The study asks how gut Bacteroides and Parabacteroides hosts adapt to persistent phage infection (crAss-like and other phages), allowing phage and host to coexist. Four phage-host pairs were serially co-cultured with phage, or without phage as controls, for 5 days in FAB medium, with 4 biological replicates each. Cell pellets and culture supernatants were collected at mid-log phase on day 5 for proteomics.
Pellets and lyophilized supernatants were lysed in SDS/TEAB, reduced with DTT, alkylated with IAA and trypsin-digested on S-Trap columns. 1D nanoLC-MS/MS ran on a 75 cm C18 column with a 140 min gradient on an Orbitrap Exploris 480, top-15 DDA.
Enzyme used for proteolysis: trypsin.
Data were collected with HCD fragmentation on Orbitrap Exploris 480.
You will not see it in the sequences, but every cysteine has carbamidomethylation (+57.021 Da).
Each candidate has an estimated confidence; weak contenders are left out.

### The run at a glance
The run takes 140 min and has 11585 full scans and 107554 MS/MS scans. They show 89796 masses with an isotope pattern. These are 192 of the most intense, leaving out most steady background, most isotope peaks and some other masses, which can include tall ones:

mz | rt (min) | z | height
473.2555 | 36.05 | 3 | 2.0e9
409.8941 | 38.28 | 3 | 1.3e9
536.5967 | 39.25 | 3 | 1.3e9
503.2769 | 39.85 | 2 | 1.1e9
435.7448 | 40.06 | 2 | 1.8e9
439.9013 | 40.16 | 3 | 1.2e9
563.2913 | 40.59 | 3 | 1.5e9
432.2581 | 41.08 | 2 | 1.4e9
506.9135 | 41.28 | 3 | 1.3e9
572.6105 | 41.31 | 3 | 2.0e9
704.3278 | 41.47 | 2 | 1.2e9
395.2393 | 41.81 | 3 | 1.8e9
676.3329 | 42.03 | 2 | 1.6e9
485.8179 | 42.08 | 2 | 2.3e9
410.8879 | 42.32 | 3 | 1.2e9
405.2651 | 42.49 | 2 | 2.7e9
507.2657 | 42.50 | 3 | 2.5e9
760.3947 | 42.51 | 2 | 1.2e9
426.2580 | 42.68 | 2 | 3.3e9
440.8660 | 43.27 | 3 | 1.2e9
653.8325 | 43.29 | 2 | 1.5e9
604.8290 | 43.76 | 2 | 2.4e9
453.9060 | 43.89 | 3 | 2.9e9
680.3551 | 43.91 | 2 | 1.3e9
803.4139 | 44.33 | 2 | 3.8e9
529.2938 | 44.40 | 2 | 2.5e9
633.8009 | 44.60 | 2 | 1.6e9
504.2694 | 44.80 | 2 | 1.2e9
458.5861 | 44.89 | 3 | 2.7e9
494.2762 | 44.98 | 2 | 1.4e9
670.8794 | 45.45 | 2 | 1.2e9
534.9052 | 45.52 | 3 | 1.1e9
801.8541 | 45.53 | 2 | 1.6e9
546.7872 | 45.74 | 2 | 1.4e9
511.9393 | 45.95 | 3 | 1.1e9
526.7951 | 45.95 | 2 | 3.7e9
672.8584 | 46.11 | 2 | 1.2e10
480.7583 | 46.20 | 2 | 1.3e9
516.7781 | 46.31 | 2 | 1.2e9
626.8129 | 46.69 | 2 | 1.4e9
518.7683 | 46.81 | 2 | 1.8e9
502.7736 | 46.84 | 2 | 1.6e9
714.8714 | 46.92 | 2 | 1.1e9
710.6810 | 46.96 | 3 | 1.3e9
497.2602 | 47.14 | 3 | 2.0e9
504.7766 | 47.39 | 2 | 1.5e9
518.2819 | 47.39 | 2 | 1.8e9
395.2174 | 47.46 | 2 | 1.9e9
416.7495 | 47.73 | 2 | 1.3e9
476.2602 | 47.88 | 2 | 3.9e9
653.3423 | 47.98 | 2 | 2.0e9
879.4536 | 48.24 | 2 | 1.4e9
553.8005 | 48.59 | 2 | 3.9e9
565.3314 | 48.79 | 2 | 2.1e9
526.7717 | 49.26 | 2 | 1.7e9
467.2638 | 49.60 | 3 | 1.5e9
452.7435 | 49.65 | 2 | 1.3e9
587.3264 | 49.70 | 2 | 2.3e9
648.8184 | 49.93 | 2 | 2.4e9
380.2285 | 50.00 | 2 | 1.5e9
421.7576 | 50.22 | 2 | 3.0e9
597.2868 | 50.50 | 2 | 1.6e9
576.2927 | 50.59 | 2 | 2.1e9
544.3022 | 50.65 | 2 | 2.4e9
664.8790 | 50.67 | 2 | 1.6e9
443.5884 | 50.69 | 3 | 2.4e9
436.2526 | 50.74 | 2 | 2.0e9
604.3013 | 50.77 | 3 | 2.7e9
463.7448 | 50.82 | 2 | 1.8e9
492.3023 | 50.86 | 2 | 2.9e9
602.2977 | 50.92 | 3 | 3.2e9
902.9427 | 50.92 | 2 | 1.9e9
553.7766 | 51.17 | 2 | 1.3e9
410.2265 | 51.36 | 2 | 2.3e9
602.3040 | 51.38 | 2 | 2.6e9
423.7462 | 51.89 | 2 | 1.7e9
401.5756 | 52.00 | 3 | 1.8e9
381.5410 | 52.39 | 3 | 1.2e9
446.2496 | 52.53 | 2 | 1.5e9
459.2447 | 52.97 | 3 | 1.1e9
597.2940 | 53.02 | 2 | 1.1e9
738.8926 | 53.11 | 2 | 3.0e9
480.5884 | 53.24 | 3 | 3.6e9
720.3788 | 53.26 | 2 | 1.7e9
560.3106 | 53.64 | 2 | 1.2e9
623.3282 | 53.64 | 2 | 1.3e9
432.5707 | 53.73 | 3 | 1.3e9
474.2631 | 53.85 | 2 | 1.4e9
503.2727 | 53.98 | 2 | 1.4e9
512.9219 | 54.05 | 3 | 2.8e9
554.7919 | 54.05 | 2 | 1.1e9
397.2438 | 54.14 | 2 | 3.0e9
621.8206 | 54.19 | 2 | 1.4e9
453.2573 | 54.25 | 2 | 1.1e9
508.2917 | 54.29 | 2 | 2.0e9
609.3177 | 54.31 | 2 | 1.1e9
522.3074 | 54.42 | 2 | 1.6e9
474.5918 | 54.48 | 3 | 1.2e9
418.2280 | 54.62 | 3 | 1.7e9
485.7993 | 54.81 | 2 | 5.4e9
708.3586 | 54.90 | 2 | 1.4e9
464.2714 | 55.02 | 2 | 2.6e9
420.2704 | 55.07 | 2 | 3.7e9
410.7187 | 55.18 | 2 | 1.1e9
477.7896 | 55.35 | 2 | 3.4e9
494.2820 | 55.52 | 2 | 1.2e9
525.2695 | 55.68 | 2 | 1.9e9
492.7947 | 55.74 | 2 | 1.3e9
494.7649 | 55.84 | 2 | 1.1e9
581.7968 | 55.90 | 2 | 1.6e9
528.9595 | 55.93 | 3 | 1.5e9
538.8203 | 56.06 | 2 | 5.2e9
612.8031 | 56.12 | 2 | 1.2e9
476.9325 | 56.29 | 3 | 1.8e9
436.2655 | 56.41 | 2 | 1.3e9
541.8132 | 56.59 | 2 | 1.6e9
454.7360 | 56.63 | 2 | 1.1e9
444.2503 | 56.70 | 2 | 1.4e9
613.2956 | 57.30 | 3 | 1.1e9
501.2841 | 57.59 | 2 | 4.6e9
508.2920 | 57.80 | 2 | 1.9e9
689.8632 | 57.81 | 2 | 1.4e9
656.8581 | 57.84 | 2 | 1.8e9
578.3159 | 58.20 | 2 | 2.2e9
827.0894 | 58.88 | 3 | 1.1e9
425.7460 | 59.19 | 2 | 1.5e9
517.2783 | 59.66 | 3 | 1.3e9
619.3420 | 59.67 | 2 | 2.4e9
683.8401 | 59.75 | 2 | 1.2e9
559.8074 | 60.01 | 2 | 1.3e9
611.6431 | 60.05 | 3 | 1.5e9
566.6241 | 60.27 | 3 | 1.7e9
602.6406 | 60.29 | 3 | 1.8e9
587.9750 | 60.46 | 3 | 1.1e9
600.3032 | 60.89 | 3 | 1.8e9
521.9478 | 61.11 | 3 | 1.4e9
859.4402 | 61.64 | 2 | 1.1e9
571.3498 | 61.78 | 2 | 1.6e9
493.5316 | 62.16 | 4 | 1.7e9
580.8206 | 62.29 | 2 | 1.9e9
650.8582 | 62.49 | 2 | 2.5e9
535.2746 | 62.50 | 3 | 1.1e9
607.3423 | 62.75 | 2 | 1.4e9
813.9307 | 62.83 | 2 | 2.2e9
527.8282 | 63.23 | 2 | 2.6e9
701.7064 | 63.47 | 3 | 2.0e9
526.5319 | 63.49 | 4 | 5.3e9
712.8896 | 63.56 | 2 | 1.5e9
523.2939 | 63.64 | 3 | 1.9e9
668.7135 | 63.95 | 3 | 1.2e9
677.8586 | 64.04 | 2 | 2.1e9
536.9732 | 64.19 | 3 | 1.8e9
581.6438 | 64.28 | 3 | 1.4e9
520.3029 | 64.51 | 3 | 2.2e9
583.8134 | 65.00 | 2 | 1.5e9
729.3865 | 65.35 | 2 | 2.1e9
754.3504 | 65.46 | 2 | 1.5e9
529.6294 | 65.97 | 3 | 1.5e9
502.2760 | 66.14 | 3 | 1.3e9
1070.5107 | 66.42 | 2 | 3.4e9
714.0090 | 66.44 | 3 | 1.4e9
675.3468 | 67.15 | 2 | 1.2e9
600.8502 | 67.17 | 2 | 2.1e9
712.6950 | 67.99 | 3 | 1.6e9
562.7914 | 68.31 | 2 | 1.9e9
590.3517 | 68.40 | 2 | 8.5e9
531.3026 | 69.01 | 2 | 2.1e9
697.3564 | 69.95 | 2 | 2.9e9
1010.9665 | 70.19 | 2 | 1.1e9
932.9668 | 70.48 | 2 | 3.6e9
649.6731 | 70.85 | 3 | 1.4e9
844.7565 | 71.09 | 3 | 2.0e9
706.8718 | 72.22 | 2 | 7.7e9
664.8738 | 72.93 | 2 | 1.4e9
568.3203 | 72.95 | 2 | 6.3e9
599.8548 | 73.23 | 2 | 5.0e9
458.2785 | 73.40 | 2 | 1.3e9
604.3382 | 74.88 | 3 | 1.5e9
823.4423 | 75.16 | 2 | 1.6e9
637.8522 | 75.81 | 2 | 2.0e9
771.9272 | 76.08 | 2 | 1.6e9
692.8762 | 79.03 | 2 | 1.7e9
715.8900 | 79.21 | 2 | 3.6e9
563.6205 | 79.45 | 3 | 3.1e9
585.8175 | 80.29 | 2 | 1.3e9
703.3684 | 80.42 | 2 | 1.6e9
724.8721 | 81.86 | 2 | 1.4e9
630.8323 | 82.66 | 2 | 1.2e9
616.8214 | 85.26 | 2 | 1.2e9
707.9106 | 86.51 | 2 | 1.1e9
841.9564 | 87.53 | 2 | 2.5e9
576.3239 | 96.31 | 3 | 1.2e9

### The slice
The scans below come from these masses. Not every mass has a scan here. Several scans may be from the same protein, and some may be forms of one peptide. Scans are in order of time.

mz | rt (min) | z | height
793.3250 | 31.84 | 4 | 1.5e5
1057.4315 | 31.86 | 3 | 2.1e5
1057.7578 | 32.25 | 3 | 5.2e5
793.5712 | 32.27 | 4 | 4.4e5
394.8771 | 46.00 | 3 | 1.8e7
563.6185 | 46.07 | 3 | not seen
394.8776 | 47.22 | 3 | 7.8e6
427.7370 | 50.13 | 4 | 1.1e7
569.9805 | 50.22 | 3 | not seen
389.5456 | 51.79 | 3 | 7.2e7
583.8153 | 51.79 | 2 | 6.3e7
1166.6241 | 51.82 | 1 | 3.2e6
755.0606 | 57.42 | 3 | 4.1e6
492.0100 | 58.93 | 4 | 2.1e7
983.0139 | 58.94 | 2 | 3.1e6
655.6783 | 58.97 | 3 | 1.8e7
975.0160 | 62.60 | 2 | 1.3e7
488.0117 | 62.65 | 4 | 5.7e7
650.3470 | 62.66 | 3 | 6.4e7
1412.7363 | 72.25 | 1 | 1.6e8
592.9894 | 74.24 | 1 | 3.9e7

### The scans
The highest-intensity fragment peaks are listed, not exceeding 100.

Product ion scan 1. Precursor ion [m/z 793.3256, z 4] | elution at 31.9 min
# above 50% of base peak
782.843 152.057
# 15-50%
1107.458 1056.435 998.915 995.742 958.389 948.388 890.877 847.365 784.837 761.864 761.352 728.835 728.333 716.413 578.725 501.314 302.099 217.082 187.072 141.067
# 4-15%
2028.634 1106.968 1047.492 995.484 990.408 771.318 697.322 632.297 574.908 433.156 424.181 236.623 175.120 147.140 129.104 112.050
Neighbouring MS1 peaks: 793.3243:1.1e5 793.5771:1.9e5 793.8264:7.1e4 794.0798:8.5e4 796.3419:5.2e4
Matches: {"ADDDGKGNGQTDTDSEGDETDDSESGAPTKR": "90%"}
Identified fragments: 782.843 = y(15)++, 948.388 = y(18)++, 890.877 = y(17)++, 187.072 = b(2), 1056.435 = y(20)++, 998.915 = y(19)++, 847.365 = y(16)++, 217.082 = internal TD, 501.314 = y(4), 302.099 = b(3), 578.725 = b(12)-H2O++, 716.413 = y(7), 958.389 = b(10), 990.408 = y(19)-NH3++, 1106.968 = y(21)++, 175.120 = y(1), 1047.492 = y(10), 632.297 = y(12)++, 433.156 = internal TDTD

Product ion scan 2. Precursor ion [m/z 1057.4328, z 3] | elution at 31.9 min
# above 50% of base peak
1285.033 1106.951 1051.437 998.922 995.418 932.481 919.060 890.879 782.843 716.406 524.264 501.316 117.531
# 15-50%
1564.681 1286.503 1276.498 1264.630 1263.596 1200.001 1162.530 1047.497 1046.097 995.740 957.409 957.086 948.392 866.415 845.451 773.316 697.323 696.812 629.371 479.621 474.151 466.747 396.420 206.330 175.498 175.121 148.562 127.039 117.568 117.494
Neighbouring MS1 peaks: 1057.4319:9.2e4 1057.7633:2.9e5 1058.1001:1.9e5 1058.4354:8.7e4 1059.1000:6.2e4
Same neutral mass as scan 1, at another charge and at about the same time. Recurring here: scan 1's y(4), y(7), y(10), y(15)++, y(17)++, y(18)++, y(19)++ and y(21)++.
Matches: {"ADDDGKGNGQTDTDSEGDETDDSESGAPTKR": "99%"}
Identified fragments: 1051.437 = precursor-H2O+++, 501.316 = y(4), 782.843 = y(15)++, 716.406 = y(7), 995.418 = y(29)+++, 1285.033 = y(25)++, 932.481 = y(9), 1106.951 = y(21)++, 890.879 = y(17)++, 998.922 = y(19)++, 524.264 = y(10)++, 696.812 = y(13)++, 466.747 = y(9)++, 773.316 = b(8), 1162.530 = y(11), 175.121 = y(1), 629.371 = y(6), 1263.596 = y(12), 1047.497 = y(10), 845.451 = y(8), 948.392 = y(18)++, 1276.498 = y(25)-NH3++, 474.151 = b(5), 1564.681 = y(15)

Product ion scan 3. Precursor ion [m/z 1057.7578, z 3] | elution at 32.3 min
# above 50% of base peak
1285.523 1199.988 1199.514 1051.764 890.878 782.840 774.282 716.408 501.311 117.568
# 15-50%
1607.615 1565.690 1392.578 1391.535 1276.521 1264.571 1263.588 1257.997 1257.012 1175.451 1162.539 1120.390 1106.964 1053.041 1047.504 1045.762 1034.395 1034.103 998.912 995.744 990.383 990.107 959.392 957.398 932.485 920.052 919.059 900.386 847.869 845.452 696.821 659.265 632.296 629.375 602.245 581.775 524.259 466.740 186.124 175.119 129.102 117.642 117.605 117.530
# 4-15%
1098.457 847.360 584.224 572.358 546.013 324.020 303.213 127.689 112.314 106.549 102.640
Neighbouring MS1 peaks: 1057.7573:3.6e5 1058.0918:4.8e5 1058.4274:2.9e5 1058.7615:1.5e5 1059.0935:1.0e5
Relative to scan 2, the neutral mass is about 0.98 Da heavier. The peaks in common include scan 2's y(10)++, y(11), y(12), y(13)++, y(15)++, y(17)++, y(19)++ and y(21)++. Shifted by that mass, divided by the ion's charge: scan 2's b(8) to 774.282, y(25)++ to 1285.523, y(29)+++ to 995.744.
Matches: {"ADDDGKGN(deam)GQTDTDSEGDETDDSESGAPTKR": "90%"}
Identified fragments: 1051.764 = precursor-H2O+++, 501.311 = y(4), 1285.523 = y(25)++, 1199.514 = y(23)++, 890.878 = y(17)++, 716.408 = y(7), 774.282 = b(8), 782.840 = y(15)++, 1162.539 = y(11), 932.485 = y(9), 995.744 = y(29)+++, 1263.588 = y(12), 998.912 = y(19)++, 659.265 = b(7), 696.821 = y(13)++, 629.375 = y(6), 1047.504 = y(10), 524.259 = y(10)++, 957.398 = y(28)+++, 1106.964 = y(21)++, 1391.535 = b(14), 466.740 = y(9)++, 175.119 = y(1), 602.245 = b(6), 847.869 = y(16)++ isotope, 581.775 = y(11)++, 1276.521 = y(25)-H2O++, 1257.012 = y(24)++, 632.296 = y(12)++, 845.452 = y(8), 1607.615 = b(16), 1175.451 = b(12), 186.124 = internal GK, 1120.390 = b(22)++, 303.213 = y(2), 1098.457 = y(21)-NH3++, 847.360 = y(16)++, 572.358 = y(5), 584.224 = b(6)-H2O

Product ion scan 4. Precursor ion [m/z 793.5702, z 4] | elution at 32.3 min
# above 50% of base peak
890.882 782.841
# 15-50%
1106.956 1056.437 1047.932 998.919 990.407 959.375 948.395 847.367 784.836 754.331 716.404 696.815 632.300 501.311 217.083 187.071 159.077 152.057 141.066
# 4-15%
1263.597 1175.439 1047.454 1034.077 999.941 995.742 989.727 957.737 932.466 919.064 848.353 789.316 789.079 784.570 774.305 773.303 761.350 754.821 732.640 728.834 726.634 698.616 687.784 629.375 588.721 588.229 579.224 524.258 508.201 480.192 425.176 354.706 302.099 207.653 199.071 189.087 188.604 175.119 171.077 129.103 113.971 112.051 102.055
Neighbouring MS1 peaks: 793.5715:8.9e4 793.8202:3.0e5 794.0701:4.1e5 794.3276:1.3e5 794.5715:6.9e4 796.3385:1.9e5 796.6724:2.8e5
The same neutral mass as scan 3, at another charge and at about the same time. Shared peaks include scan 3's y(12)++, y(13)++, y(15)++, y(16)++, y(17)++, y(19)++, y(21)++ and y(29)+++.
Matches: {"ADDDGKGN(deam)GQTDTDSEGDETDDSESGAPTKR": "85%"}
Identified fragments: 782.841 = y(15)++, 890.882 = y(17)++, 847.367 = y(16)++, 998.919 = y(19)++, 948.395 = y(18)++, 187.071 = b(2), 1056.437 = y(20)++, 959.375 = b(10), 501.311 = y(4), 217.083 = internal TD, 1106.956 = y(21)++, 159.077 = a(2), 696.815 = y(13)++, 632.300 = y(12)++, 754.331 = y(14)++, 1047.932 = y(20)-NH3++, 716.404 = y(7), 990.407 = y(19)-NH3++, 588.229 = b(12)++, 189.087 = internal TD-CO, 302.099 = b(3), 1175.439 = b(12), 995.742 = y(29)+++, 175.119 = y(1), 789.316 = precursor-NH3++++, 629.375 = y(6), 1034.077 = y(30)+++, 774.305 = b(8), 480.192 = b(10)++, 932.466 = y(9), 1263.597 = y(12), 789.079 = precursor-H2O++++, 919.064 = y(27)+++, 102.055 = E immonium, 199.071 = internal TD-H2O, 524.258 = y(10)++, 579.224 = b(12)-H2O++

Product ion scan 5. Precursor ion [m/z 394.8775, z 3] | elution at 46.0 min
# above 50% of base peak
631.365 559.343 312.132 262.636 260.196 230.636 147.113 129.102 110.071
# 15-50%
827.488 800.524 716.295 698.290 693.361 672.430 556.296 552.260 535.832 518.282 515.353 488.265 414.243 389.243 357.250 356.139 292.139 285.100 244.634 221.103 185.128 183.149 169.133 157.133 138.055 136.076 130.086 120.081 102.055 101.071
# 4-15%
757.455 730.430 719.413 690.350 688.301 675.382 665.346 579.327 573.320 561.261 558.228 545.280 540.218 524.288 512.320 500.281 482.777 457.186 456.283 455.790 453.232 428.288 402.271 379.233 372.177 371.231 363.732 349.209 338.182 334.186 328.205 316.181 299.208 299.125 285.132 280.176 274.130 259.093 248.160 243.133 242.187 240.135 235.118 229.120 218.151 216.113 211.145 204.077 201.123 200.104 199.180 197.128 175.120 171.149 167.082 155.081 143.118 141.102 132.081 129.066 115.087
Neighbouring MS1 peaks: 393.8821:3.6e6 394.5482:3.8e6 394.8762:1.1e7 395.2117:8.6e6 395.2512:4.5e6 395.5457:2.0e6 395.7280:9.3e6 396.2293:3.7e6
Matches: {"AM(ox)HPVLEELK": "99%"}
Identified fragments: 129.102 = y(1)-H2O, 147.113 = y(1), 110.071 = H immonium, 631.365 = y(5), 260.196 = y(2), 130.086 = y(1)-NH3, 518.282 = y(4), 827.488 = y(7), 552.260 = b(5), 102.055 = E immonium, 356.139 = b(3), 556.296 = y(9)++, 292.139 = b(3)-CH4SO, 414.243 = y(7)++, 389.243 = y(3), 155.081 = b(2)-CH4SO, 372.177 = internal LEE, 371.231 = y(3)-H2O, 334.186 = internal HPV, 482.777 = y(8)++, 665.346 = b(6), 730.430 = y(6), 242.187 = y(2)-H2O
Probable second peptide in the scan: LAAQKLPITTK, 3+, precursor 395.25. Ions: 185.128 = b(2), 248.160 = y(2), 349.209 = y(3), 512.320 = b(5), 559.343 = y(5), 672.430 = y(6), 800.524 = y(7)

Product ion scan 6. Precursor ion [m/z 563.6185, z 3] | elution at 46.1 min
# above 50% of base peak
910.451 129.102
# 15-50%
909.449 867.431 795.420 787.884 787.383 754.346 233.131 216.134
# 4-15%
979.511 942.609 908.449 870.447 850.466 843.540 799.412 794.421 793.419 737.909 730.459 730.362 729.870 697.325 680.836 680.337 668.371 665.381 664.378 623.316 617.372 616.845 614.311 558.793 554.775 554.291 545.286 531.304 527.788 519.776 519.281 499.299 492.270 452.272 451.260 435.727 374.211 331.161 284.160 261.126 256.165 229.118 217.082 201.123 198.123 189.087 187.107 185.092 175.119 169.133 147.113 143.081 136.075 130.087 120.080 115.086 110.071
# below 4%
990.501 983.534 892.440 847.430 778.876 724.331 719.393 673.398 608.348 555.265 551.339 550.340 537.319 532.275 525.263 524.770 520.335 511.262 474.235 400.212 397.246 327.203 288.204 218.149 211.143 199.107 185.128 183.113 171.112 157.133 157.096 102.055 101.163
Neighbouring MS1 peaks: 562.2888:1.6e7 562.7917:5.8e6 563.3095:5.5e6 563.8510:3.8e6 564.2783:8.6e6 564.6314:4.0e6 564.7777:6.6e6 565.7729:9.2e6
Matches: {"IDVDQHEELAAKYR as its M+2 isotope": "80%", "IDVDQ(deam)HEELAAKYR as its M+1 isotope": "10%"}
Identified fragments (first sequence): 787.884 = y(13)++ isotope, 787.383 = y(13)++, 175.119 = y(1), 136.075 = Y immonium, 680.836 = y(11)++ isotope, 729.870 = y(12)++, 979.511 = y(8), 229.118 = b(2), 680.337 = y(11)++, 201.123 = a(2), 110.071 = H immonium, 558.793 = y(9)++, 614.311 = y(10)-NH3++, 850.466 = y(7), 608.348 = y(5), 102.055 = E immonium, 537.319 = y(4), 778.876 = y(13)-NH3++

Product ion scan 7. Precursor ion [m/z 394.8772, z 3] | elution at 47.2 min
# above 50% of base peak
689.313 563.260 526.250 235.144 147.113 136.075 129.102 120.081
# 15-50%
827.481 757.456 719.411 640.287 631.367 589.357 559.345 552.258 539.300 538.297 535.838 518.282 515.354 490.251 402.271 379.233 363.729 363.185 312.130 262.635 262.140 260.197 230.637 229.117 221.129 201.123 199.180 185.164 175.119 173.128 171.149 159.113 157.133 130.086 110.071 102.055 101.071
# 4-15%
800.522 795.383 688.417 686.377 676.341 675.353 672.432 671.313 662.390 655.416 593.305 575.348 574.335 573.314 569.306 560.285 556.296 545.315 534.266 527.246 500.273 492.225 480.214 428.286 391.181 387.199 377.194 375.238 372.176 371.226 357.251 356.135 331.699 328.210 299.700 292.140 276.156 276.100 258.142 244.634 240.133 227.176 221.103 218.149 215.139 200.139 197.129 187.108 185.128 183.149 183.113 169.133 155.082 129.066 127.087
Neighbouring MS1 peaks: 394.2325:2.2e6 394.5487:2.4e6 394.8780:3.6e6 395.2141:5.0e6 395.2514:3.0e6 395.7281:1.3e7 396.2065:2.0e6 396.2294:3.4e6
The same precursor as scan 5. Recurring here: scan 5's b(3), b(5), y(1), y(2), y(4), y(5), y(7) and y(9)++.
Matches: {"AM(ox)HPVLEELK": "90%"}
Identified fragments: 129.102 = y(1)-H2O, 147.113 = y(1), 110.071 = H immonium, 130.086 = y(1)-NH3, 631.367 = y(5), 102.055 = E immonium, 827.481 = y(7), 260.197 = y(2), 518.282 = y(4), 552.258 = b(5), 500.273 = y(4)-H2O, 556.296 = y(9)++, 356.135 = b(3), 292.140 = b(3)-CH4SO, 155.082 = b(2)-CH4SO, 371.226 = y(3)-H2O
Probable second peptide in the scan: AGM(ox)IALAK, 2+, precursor 395.73. Ions: 129.066 = b(2), 218.149 = y(2), 276.100 = b(3), 402.271 = y(4), 515.354 = y(5), 662.390 = y(6), 719.411 = y(7)

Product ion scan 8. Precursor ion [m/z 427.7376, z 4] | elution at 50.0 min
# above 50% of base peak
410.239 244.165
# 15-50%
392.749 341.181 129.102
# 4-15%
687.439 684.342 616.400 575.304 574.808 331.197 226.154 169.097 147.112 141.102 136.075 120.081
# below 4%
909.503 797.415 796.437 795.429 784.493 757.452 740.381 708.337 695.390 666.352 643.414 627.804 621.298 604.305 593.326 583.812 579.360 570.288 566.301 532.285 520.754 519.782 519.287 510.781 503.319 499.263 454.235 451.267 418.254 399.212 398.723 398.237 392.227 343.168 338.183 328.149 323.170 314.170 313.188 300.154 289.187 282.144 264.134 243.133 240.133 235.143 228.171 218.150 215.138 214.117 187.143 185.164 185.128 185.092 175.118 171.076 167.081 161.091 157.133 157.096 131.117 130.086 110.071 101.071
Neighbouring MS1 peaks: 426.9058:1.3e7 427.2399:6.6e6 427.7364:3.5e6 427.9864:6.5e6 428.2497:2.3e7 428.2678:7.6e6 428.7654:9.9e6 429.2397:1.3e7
Matches: {"IVKIDVDQHEELAAK": "90%"}
Identified fragments: 129.102 = y(1)-H2O, 147.112 = y(1), 684.342 = y(12)++, 627.804 = y(11)++, 130.086 = y(1)-NH3, 499.263 = y(13)+++, 110.071 = H immonium, 185.164 = a(2), 532.285 = y(14)+++, 570.288 = y(10)++, 101.071 = Q immonium, 454.235 = y(8)-H2O++, 218.150 = y(2), 520.754 = y(9)++, 797.415 = y(7), 289.187 = y(3), 399.212 = y(7)++
Probable second peptide in the scan: APALATAIK, 2+, precursor 428.27. Ions: 169.097 = b(2), 240.133 = b(3), 503.319 = y(5), 616.400 = y(6), 687.439 = y(7), 784.493 = y(8)

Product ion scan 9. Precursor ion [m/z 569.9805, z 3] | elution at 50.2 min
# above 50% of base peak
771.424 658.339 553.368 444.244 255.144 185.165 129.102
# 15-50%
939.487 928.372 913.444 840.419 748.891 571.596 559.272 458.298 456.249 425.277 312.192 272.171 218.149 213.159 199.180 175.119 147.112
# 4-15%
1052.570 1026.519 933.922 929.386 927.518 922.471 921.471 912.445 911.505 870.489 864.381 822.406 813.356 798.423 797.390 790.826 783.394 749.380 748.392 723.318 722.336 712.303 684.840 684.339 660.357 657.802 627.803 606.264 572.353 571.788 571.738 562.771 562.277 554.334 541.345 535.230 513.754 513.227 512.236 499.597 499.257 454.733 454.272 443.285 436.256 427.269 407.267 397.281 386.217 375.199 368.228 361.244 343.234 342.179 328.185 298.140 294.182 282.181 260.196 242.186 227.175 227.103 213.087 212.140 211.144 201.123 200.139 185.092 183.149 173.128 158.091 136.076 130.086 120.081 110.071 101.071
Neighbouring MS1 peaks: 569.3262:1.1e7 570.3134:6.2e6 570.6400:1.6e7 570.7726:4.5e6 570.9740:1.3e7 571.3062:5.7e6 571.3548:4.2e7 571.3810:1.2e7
The same neutral mass as scan 8, in a different charge state and at about the same time. Shared peaks include that scan's y(1), y(2), y(11)++ and y(12)++.
Matches: {"IVKIDVDQHEELAAK": "90%"}
Identified fragments: 129.102 = y(1)-H2O, 185.165 = a(2), 218.149 = y(2), 147.112 = y(1), 213.159 = b(2), 748.891 = y(13)++ isotope, 748.392 = y(13)++, 110.071 = H immonium, 130.086 = y(1)-NH3, 684.840 = y(12)++ isotope, 684.339 = y(12)++, 201.123 = y(2)-NH3, 627.803 = y(11)++, 660.357 = y(6), 454.733 = y(8)-NH3++, 200.139 = y(2)-H2O, 512.236 = y(9)-NH3++, 911.505 = b(8), 101.071 = Q immonium

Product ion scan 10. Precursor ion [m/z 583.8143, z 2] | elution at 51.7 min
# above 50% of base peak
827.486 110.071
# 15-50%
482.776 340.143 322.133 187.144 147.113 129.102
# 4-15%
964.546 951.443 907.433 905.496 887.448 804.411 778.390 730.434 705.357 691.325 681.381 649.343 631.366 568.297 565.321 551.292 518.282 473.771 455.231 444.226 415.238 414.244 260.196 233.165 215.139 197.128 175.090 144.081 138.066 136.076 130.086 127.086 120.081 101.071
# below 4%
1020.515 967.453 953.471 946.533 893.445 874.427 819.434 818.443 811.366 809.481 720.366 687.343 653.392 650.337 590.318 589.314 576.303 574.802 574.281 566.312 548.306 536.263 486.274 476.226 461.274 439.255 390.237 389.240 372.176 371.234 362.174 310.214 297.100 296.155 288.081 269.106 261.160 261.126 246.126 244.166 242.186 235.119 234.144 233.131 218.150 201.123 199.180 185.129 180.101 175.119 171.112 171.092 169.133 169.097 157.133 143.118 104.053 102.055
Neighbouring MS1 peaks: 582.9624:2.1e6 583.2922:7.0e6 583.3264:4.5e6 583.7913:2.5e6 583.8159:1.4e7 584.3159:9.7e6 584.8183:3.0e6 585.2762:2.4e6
Against scan 7, the neutral mass is about 16.00 Da lighter. Recurring here: scan 7's y(1), y(2), y(4), y(5) and y(7). Shifted by that mass: scan 7's b(3) to 340.143, b(5) to 536.263.
Matches: {"AMHPVLEELK": "99%"}
Identified fragments: 827.486 = y(7), 110.071 = H immonium, 340.143 = b(3), 482.776 = y(8)++, 147.113 = y(1), 129.102 = y(1)-H2O, 322.133 = b(3)-H2O, 260.196 = y(2), 907.433 = b(8), 568.297 = internal PVLEE, 130.086 = y(1)-NH3, 414.244 = y(7)++, 964.546 = y(8), 473.771 = y(8)-H2O++, 175.090 = a(2), 681.381 = internal PVLEEL, 631.366 = y(5), 730.434 = y(6), 778.390 = b(7), 649.343 = b(6), 518.282 = y(4), 197.128 = internal PV, 439.255 = internal PVLE, 169.133 = internal PV-CO, 269.106 = internal MH, 1020.515 = b(9), 389.240 = y(3), 102.055 = E immonium, 536.263 = b(5), 235.119 = internal HP, 372.176 = internal LEE, 946.533 = y(8)-H2O, 310.214 = internal PVL, 809.481 = y(7)-H2O, 104.053 = M immonium, 242.186 = y(2)-H2O
Probable second peptide in the scan: TLM(ox)LDDATAAK, 2+, precursor 583.30. Ions: 215.139 = b(2), 218.150 = y(2), 362.174 = b(3), 390.237 = y(4), 461.274 = y(5), 691.325 = y(7), 804.411 = y(8), 951.443 = y(9)

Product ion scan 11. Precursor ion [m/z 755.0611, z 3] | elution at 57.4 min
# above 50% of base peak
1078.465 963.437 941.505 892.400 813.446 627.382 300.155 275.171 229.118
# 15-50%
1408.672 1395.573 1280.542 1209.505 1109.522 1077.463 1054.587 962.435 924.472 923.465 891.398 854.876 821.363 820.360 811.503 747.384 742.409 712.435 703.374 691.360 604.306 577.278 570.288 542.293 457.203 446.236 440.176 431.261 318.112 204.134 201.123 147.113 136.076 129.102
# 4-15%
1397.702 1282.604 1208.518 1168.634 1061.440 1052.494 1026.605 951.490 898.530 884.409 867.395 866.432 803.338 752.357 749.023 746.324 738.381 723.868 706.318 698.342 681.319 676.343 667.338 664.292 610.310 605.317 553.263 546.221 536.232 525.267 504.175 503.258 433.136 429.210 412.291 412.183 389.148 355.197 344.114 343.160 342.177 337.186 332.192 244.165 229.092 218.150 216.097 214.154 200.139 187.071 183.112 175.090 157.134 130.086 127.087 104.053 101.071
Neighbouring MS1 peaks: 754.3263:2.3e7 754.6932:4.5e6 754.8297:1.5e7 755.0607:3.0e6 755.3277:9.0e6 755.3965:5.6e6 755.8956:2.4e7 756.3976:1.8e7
Matches: {"KGLISNVVSQQGEGYVTGNNAK": "99%"}
Identified fragments: 923.465 = y(9), 604.306 = y(6), 811.503 = b(8), 703.374 = y(7), 136.076 = Y immonium, 1109.522 = y(11), 201.123 = y(2)-NH3, 712.435 = b(7), 147.113 = y(1), 446.236 = y(4), 129.102 = y(1)-H2O, 429.210 = y(4)-NH3, 503.258 = y(5), 101.071 = Q immonium, 332.192 = y(3), 218.150 = y(2), 866.432 = y(8), 898.530 = b(9), 1052.494 = y(10), 130.086 = y(1)-NH3, 200.139 = y(2)-H2O, 412.291 = b(4)
Probable second peptide in the scan: IDNNLQADPVGVAGK, 2+, precursor 755.90. Ions: 204.134 = y(2), 229.118 = b(2), 275.171 = y(3), 343.160 = b(3), 431.261 = y(5), 457.203 = b(4), 570.288 = b(5), 627.382 = y(7), 698.342 = b(6), 742.409 = y(8), 813.446 = y(9), 884.409 = b(8), 941.505 = y(10), 1054.587 = y(11), 1168.634 = y(12), 1397.702 = y(14)

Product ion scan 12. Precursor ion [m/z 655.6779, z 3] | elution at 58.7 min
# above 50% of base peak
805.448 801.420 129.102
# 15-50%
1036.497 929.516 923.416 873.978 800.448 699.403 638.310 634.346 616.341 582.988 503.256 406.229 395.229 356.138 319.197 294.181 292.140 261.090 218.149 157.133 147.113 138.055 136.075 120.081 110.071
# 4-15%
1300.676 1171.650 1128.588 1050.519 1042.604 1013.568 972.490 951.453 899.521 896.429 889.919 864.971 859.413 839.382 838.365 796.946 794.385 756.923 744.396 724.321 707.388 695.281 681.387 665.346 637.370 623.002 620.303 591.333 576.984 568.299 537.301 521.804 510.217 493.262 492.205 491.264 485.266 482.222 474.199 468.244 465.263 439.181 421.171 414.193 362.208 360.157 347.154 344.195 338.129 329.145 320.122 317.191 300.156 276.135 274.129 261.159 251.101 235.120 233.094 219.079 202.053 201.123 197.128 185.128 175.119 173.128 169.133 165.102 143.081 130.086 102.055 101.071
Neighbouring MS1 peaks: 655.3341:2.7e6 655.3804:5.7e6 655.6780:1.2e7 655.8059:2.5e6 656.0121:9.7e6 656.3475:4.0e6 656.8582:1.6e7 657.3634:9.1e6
Compared with scan 5, the neutral mass is about 782.40 Da heavier. Recurring here: that scan's b(3) and b(6). Moved by the same mass, divided by the ion's charge: scan 5's y(1) to 929.516 (y(9) here), y(2) to 1042.604 (y(10) here), y(3) to 1171.650 (y(11) here), y(4) to 1300.676 (y(12) here), y(7)++ to 805.448 (y(15)++ here).
Matches: {"AM(ox)HPVLEELKGQIGEAAR": "99%"}
Identified fragments: 805.448 = y(15)++, 801.420 = y(8), 110.071 = H immonium, 582.988 = y(16)+++, 634.346 = precursor-CH4SO+++, 503.256 = y(5), 292.140 = b(3)-CH4SO, 356.138 = b(3), 873.978 = y(16)++, 616.341 = y(6), 929.516 = y(9), 465.263 = y(9)++, 707.388 = y(13)++, 864.971 = y(16)-H2O++, 175.119 = y(1), 329.145 = internal GEAA, 744.396 = y(7), 521.804 = y(10)++, 338.129 = b(3)-H2O, 219.079 = b(2), 568.299 = internal PVLEE, 756.923 = y(14)++, 317.191 = y(3), 537.301 = y(15)+++, 1042.604 = y(10), 300.156 = internal IGE, 794.385 = b(7), 1171.650 = y(11), 102.055 = E immonium, 101.071 = Q immonium, 1300.676 = y(12), 665.346 = b(6)
Probable second peptide in the scan: MEVLNAEEYGR, 2+, precursor 655.81. Ions: 261.090 = b(2), 360.157 = b(3), 724.321 = y(6), 838.365 = y(7), 951.453 = y(8), 1050.519 = y(9)

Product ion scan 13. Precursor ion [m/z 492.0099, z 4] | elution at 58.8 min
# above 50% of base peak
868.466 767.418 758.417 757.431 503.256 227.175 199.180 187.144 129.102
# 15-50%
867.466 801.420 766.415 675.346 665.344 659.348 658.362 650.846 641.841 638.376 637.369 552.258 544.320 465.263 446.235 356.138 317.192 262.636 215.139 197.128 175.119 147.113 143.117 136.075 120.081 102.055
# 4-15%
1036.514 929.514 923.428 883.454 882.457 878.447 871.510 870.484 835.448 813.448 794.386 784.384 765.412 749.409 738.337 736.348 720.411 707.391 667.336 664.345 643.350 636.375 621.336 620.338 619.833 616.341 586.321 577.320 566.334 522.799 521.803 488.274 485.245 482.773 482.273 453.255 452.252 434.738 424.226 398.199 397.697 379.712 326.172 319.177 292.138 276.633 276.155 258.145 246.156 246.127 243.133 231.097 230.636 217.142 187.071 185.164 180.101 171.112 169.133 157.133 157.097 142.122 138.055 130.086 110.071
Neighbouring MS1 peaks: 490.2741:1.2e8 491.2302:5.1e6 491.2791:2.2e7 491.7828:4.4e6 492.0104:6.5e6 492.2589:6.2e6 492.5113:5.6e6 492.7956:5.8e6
The same neutral mass as scan 12, in a different charge state and at about the same time. Shared peaks include that scan's y(3), y(5), y(6), y(8), y(9), y(9)++, y(10)++ and y(13)++.
Matches: {"AM(ox)HPVLEELKGQIGEAAR": "99%"}
Identified fragments: 503.256 = y(5), 801.420 = y(8), 552.258 = b(5), 317.192 = y(3), 102.055 = E immonium, 175.119 = y(1), 650.846 = y(12)++, 446.235 = y(4), 675.346 = b(12)++, 465.263 = y(9)++, 356.138 = b(3), 665.344 = b(6), 641.841 = y(12)-H2O++, 577.320 = y(11)-H2O++, 521.803 = y(10)++, 616.341 = y(6), 707.391 = y(13)++, 110.071 = H immonium, 586.321 = y(11)++, 276.633 = b(5)++, 923.428 = b(8), 246.156 = y(2), 397.697 = b(7)++, 1036.514 = b(9), 794.386 = b(7), 929.514 = y(9), 485.245 = y(5)-H2O, 292.138 = b(3)-CH4SO

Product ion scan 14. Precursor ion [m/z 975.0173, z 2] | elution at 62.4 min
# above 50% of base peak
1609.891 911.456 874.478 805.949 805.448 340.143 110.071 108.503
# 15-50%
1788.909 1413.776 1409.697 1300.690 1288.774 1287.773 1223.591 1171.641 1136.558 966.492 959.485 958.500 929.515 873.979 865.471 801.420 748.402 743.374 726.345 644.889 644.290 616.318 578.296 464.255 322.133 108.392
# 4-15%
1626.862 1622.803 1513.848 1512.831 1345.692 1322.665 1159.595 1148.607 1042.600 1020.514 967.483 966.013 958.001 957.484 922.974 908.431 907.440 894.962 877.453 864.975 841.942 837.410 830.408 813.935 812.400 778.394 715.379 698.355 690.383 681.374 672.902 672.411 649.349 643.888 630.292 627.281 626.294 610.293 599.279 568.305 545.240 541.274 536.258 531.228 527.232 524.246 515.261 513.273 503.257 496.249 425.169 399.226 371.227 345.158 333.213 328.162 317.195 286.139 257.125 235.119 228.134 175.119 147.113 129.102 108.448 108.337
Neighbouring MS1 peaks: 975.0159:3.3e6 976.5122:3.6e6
Relative to scan 13, the neutral mass is about 15.99 Da lighter. Shared peaks include scan 13's y(1), y(3), y(5), y(8) and y(9). Shifted by that mass: scan 13's b(3) to 340.143, b(5) to 536.258, b(6) to 649.349, b(7) to 778.394, b(8) to 907.440.
Matches: {"AMHPVLEELKGQIGEAAR": "99%"}
Identified fragments: 340.143 = b(3), 1609.891 = y(15), 805.949 = y(15)++ isotope, 110.071 = H immonium, 805.448 = y(15)++, 874.478 = y(16)++ isotope, 748.402 = y(14)-NH3++, 801.420 = y(8), 873.979 = y(16)++, 1300.690 = y(12), 929.515 = y(9), 322.133 = b(3)-H2O, 1413.776 = y(13), 865.471 = y(16)-NH3++, 1171.641 = y(11), 1042.600 = y(10), 864.975 = y(16)-H2O++, 715.379 = b(13)-NH3++, 536.258 = b(5), 649.349 = b(6), 1148.607 = b(10), 503.257 = y(5), 1020.514 = b(9), 175.119 = y(1), 778.394 = b(7), 1512.831 = y(14), 317.195 = y(3), 907.440 = b(8), 966.013 = precursor-H2O++, 371.227 = internal ELK

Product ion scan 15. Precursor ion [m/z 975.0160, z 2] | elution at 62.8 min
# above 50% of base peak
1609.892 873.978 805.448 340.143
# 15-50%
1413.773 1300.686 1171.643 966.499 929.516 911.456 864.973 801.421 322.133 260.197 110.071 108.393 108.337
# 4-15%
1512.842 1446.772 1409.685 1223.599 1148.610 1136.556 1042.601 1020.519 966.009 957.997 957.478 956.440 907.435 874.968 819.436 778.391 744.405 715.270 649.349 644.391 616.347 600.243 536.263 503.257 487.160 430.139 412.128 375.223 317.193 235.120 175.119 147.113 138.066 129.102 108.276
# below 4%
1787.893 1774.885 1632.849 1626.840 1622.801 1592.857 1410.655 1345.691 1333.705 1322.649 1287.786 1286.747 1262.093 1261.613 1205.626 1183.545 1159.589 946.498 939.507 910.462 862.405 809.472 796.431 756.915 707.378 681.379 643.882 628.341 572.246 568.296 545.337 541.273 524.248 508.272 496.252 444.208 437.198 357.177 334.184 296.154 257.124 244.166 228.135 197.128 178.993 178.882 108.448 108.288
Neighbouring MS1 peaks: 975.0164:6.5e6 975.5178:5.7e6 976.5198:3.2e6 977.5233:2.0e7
Same precursor as scan 14 and at about the same time. Recurring here: scan 14's y(10), y(11), y(12), y(13), y(14), y(15), y(15)++ and y(16)++.
Matches: {"AMHPVLEELKGQIGEAAR": "99%"}
Identified fragments: 1609.892 = y(15), 340.143 = b(3), 805.448 = y(15)++, 873.978 = y(16)++, 110.071 = H immonium, 801.421 = y(8), 1300.686 = y(12), 864.973 = y(16)-H2O++, 929.516 = y(9), 966.499 = precursor-NH3++, 1413.773 = y(13), 1171.643 = y(11), 322.133 = b(3)-H2O, 1042.601 = y(10), 536.263 = b(5), 649.349 = b(6), 1148.610 = b(10), 778.391 = b(7), 907.435 = b(8), 1020.519 = b(9), 966.009 = precursor-H2O++, 503.257 = y(5), 1512.842 = y(14), 175.119 = y(1), 616.347 = y(6), 317.193 = y(3), 235.120 = internal HP, 1446.772 = b(13), 744.405 = y(7), 939.507 = y(17)++, 437.198 = b(4), 681.379 = internal PVLEEL, 1333.705 = b(12), 568.296 = internal PVLEE, 508.272 = a(5), 1632.849 = b(15), 1592.857 = y(15)-NH3, 756.915 = y(14)++, 1205.626 = b(11), 197.128 = internal PV

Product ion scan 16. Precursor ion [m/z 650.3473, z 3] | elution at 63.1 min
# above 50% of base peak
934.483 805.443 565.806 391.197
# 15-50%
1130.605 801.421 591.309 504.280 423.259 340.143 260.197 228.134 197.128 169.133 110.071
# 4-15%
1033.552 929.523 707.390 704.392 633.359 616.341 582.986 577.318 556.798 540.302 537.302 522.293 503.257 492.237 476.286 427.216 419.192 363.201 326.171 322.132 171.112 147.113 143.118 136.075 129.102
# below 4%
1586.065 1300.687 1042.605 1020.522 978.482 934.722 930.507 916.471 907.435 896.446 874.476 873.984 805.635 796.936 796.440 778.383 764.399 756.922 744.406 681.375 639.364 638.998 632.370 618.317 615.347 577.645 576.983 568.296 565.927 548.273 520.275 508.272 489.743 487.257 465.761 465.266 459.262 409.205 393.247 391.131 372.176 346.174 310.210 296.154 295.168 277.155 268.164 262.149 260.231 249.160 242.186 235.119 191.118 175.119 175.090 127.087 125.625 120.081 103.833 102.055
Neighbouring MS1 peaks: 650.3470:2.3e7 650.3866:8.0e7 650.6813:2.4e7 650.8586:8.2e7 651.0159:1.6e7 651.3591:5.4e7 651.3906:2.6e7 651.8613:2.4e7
Same neutral mass as scan 14, at another charge. Shared peaks include scan 14's y(1), y(5), y(8), y(9), y(10), y(12), y(15)++ and y(16)++.
Matches: {"AMHPVLEELKGQIGEAAR": "99%"}
Identified fragments: 565.806 = b(10)-H2O++, 805.443 = y(15)++, 1130.605 = b(10)-H2O, 110.071 = H immonium, 801.421 = y(8), 340.143 = b(3), 537.302 = y(15)+++, 929.523 = y(9), 503.257 = y(5), 322.132 = b(3)-H2O, 582.986 = y(16)+++, 707.390 = y(13)++, 616.341 = y(6), 419.192 = b(4)-H2O, 577.318 = y(11)-H2O++, 756.922 = y(14)++, 907.435 = b(8), 1020.522 = b(9), 568.296 = internal PVLEE, 744.406 = y(7), 175.119 = y(1), 465.266 = y(9)++, 873.984 = y(16)++, 372.176 = internal LEE, 778.383 = b(7), 930.507 = y(17)-H2O++, 1042.605 = y(10), 175.090 = a(2), 796.936 = y(15)-NH3++, 1300.687 = y(12), 102.055 = E immonium, 796.440 = y(15)-H2O++, 310.210 = internal PVL
Probable second peptide in the scan: AVPVETIVETSR, 2+, precursor 650.86. Ions: 171.112 = b(2), 262.149 = y(2), 268.164 = b(3), 363.201 = y(3), 591.309 = y(5), 704.392 = y(6), 934.483 = y(8), 1033.552 = y(9)

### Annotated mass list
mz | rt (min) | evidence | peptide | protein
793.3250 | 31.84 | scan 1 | ADDDGKGNGQTDTDSEGDETDDSESGAPTKR | LPS-assembly protein LptD central domain-containing protein (A0A6N2VTP6)
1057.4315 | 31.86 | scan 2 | ADDDGKGNGQTDTDSEGDETDDSESGAPTKR | LPS-assembly protein LptD central domain-containing protein (A0A6N2VTP6)
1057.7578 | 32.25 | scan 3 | ADDDGKGN(deam)GQTDTDSEGDETDDSESGAPTKR | LPS-assembly protein LptD central domain-containing protein (A0A6N2VTP6)
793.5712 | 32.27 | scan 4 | ADDDGKGN(deam)GQTDTDSEGDETDDSESGAPTKR | LPS-assembly protein LptD central domain-containing protein (A0A6N2VTP6)
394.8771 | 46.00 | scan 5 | AM(ox)HPVLEELK | trxA
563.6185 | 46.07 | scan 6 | IDVDQHEELAAKYR as its M+2 isotope (uncertain) | trxA
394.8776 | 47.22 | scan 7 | AM(ox)HPVLEELK | trxA
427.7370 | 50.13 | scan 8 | IVKIDVDQHEELAAK | trxA
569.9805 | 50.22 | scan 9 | IVKIDVDQHEELAAK | trxA
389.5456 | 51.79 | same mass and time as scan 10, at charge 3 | AMHPVLEELK | trxA
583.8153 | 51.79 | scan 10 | AMHPVLEELK | trxA
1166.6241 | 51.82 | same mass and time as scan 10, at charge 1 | AMHPVLEELK | trxA
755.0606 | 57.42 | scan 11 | KGLISNVVSQQGEGYVTGNNAK | LPS-assembly protein LptD central domain-containing protein (A0A6N2VTP6)
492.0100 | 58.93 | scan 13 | AM(ox)HPVLEELKGQIGEAAR | trxA
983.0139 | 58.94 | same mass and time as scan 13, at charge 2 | AM(ox)HPVLEELKGQIGEAAR | trxA
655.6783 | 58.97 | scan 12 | AM(ox)HPVLEELKGQIGEAAR | trxA
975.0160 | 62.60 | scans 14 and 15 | AMHPVLEELKGQIGEAAR | trxA
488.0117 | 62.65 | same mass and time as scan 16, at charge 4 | AMHPVLEELKGQIGEAAR | trxA
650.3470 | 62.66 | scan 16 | AMHPVLEELKGQIGEAAR | trxA
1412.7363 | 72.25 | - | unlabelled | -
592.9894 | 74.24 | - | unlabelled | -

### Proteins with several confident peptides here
- Scans 1, 2, 3, 4 and 11: 2 peptides of LPS-assembly protein LptD central domain-containing protein (BILFYP9_02761, A0A6N2VTP6, Bacteroides intestinalis). These scans cover residues 166-187 and 758-788 of its 926 residues.
- Scans 5, 6, 7, 8, 9, 10, 12, 13, 14, 15 and 16: 4 peptides of Thioredoxin (trxA, A0A412Y9E1, Bacteroides intestinalis). These scans cover residues 28-62 of its 98 residues.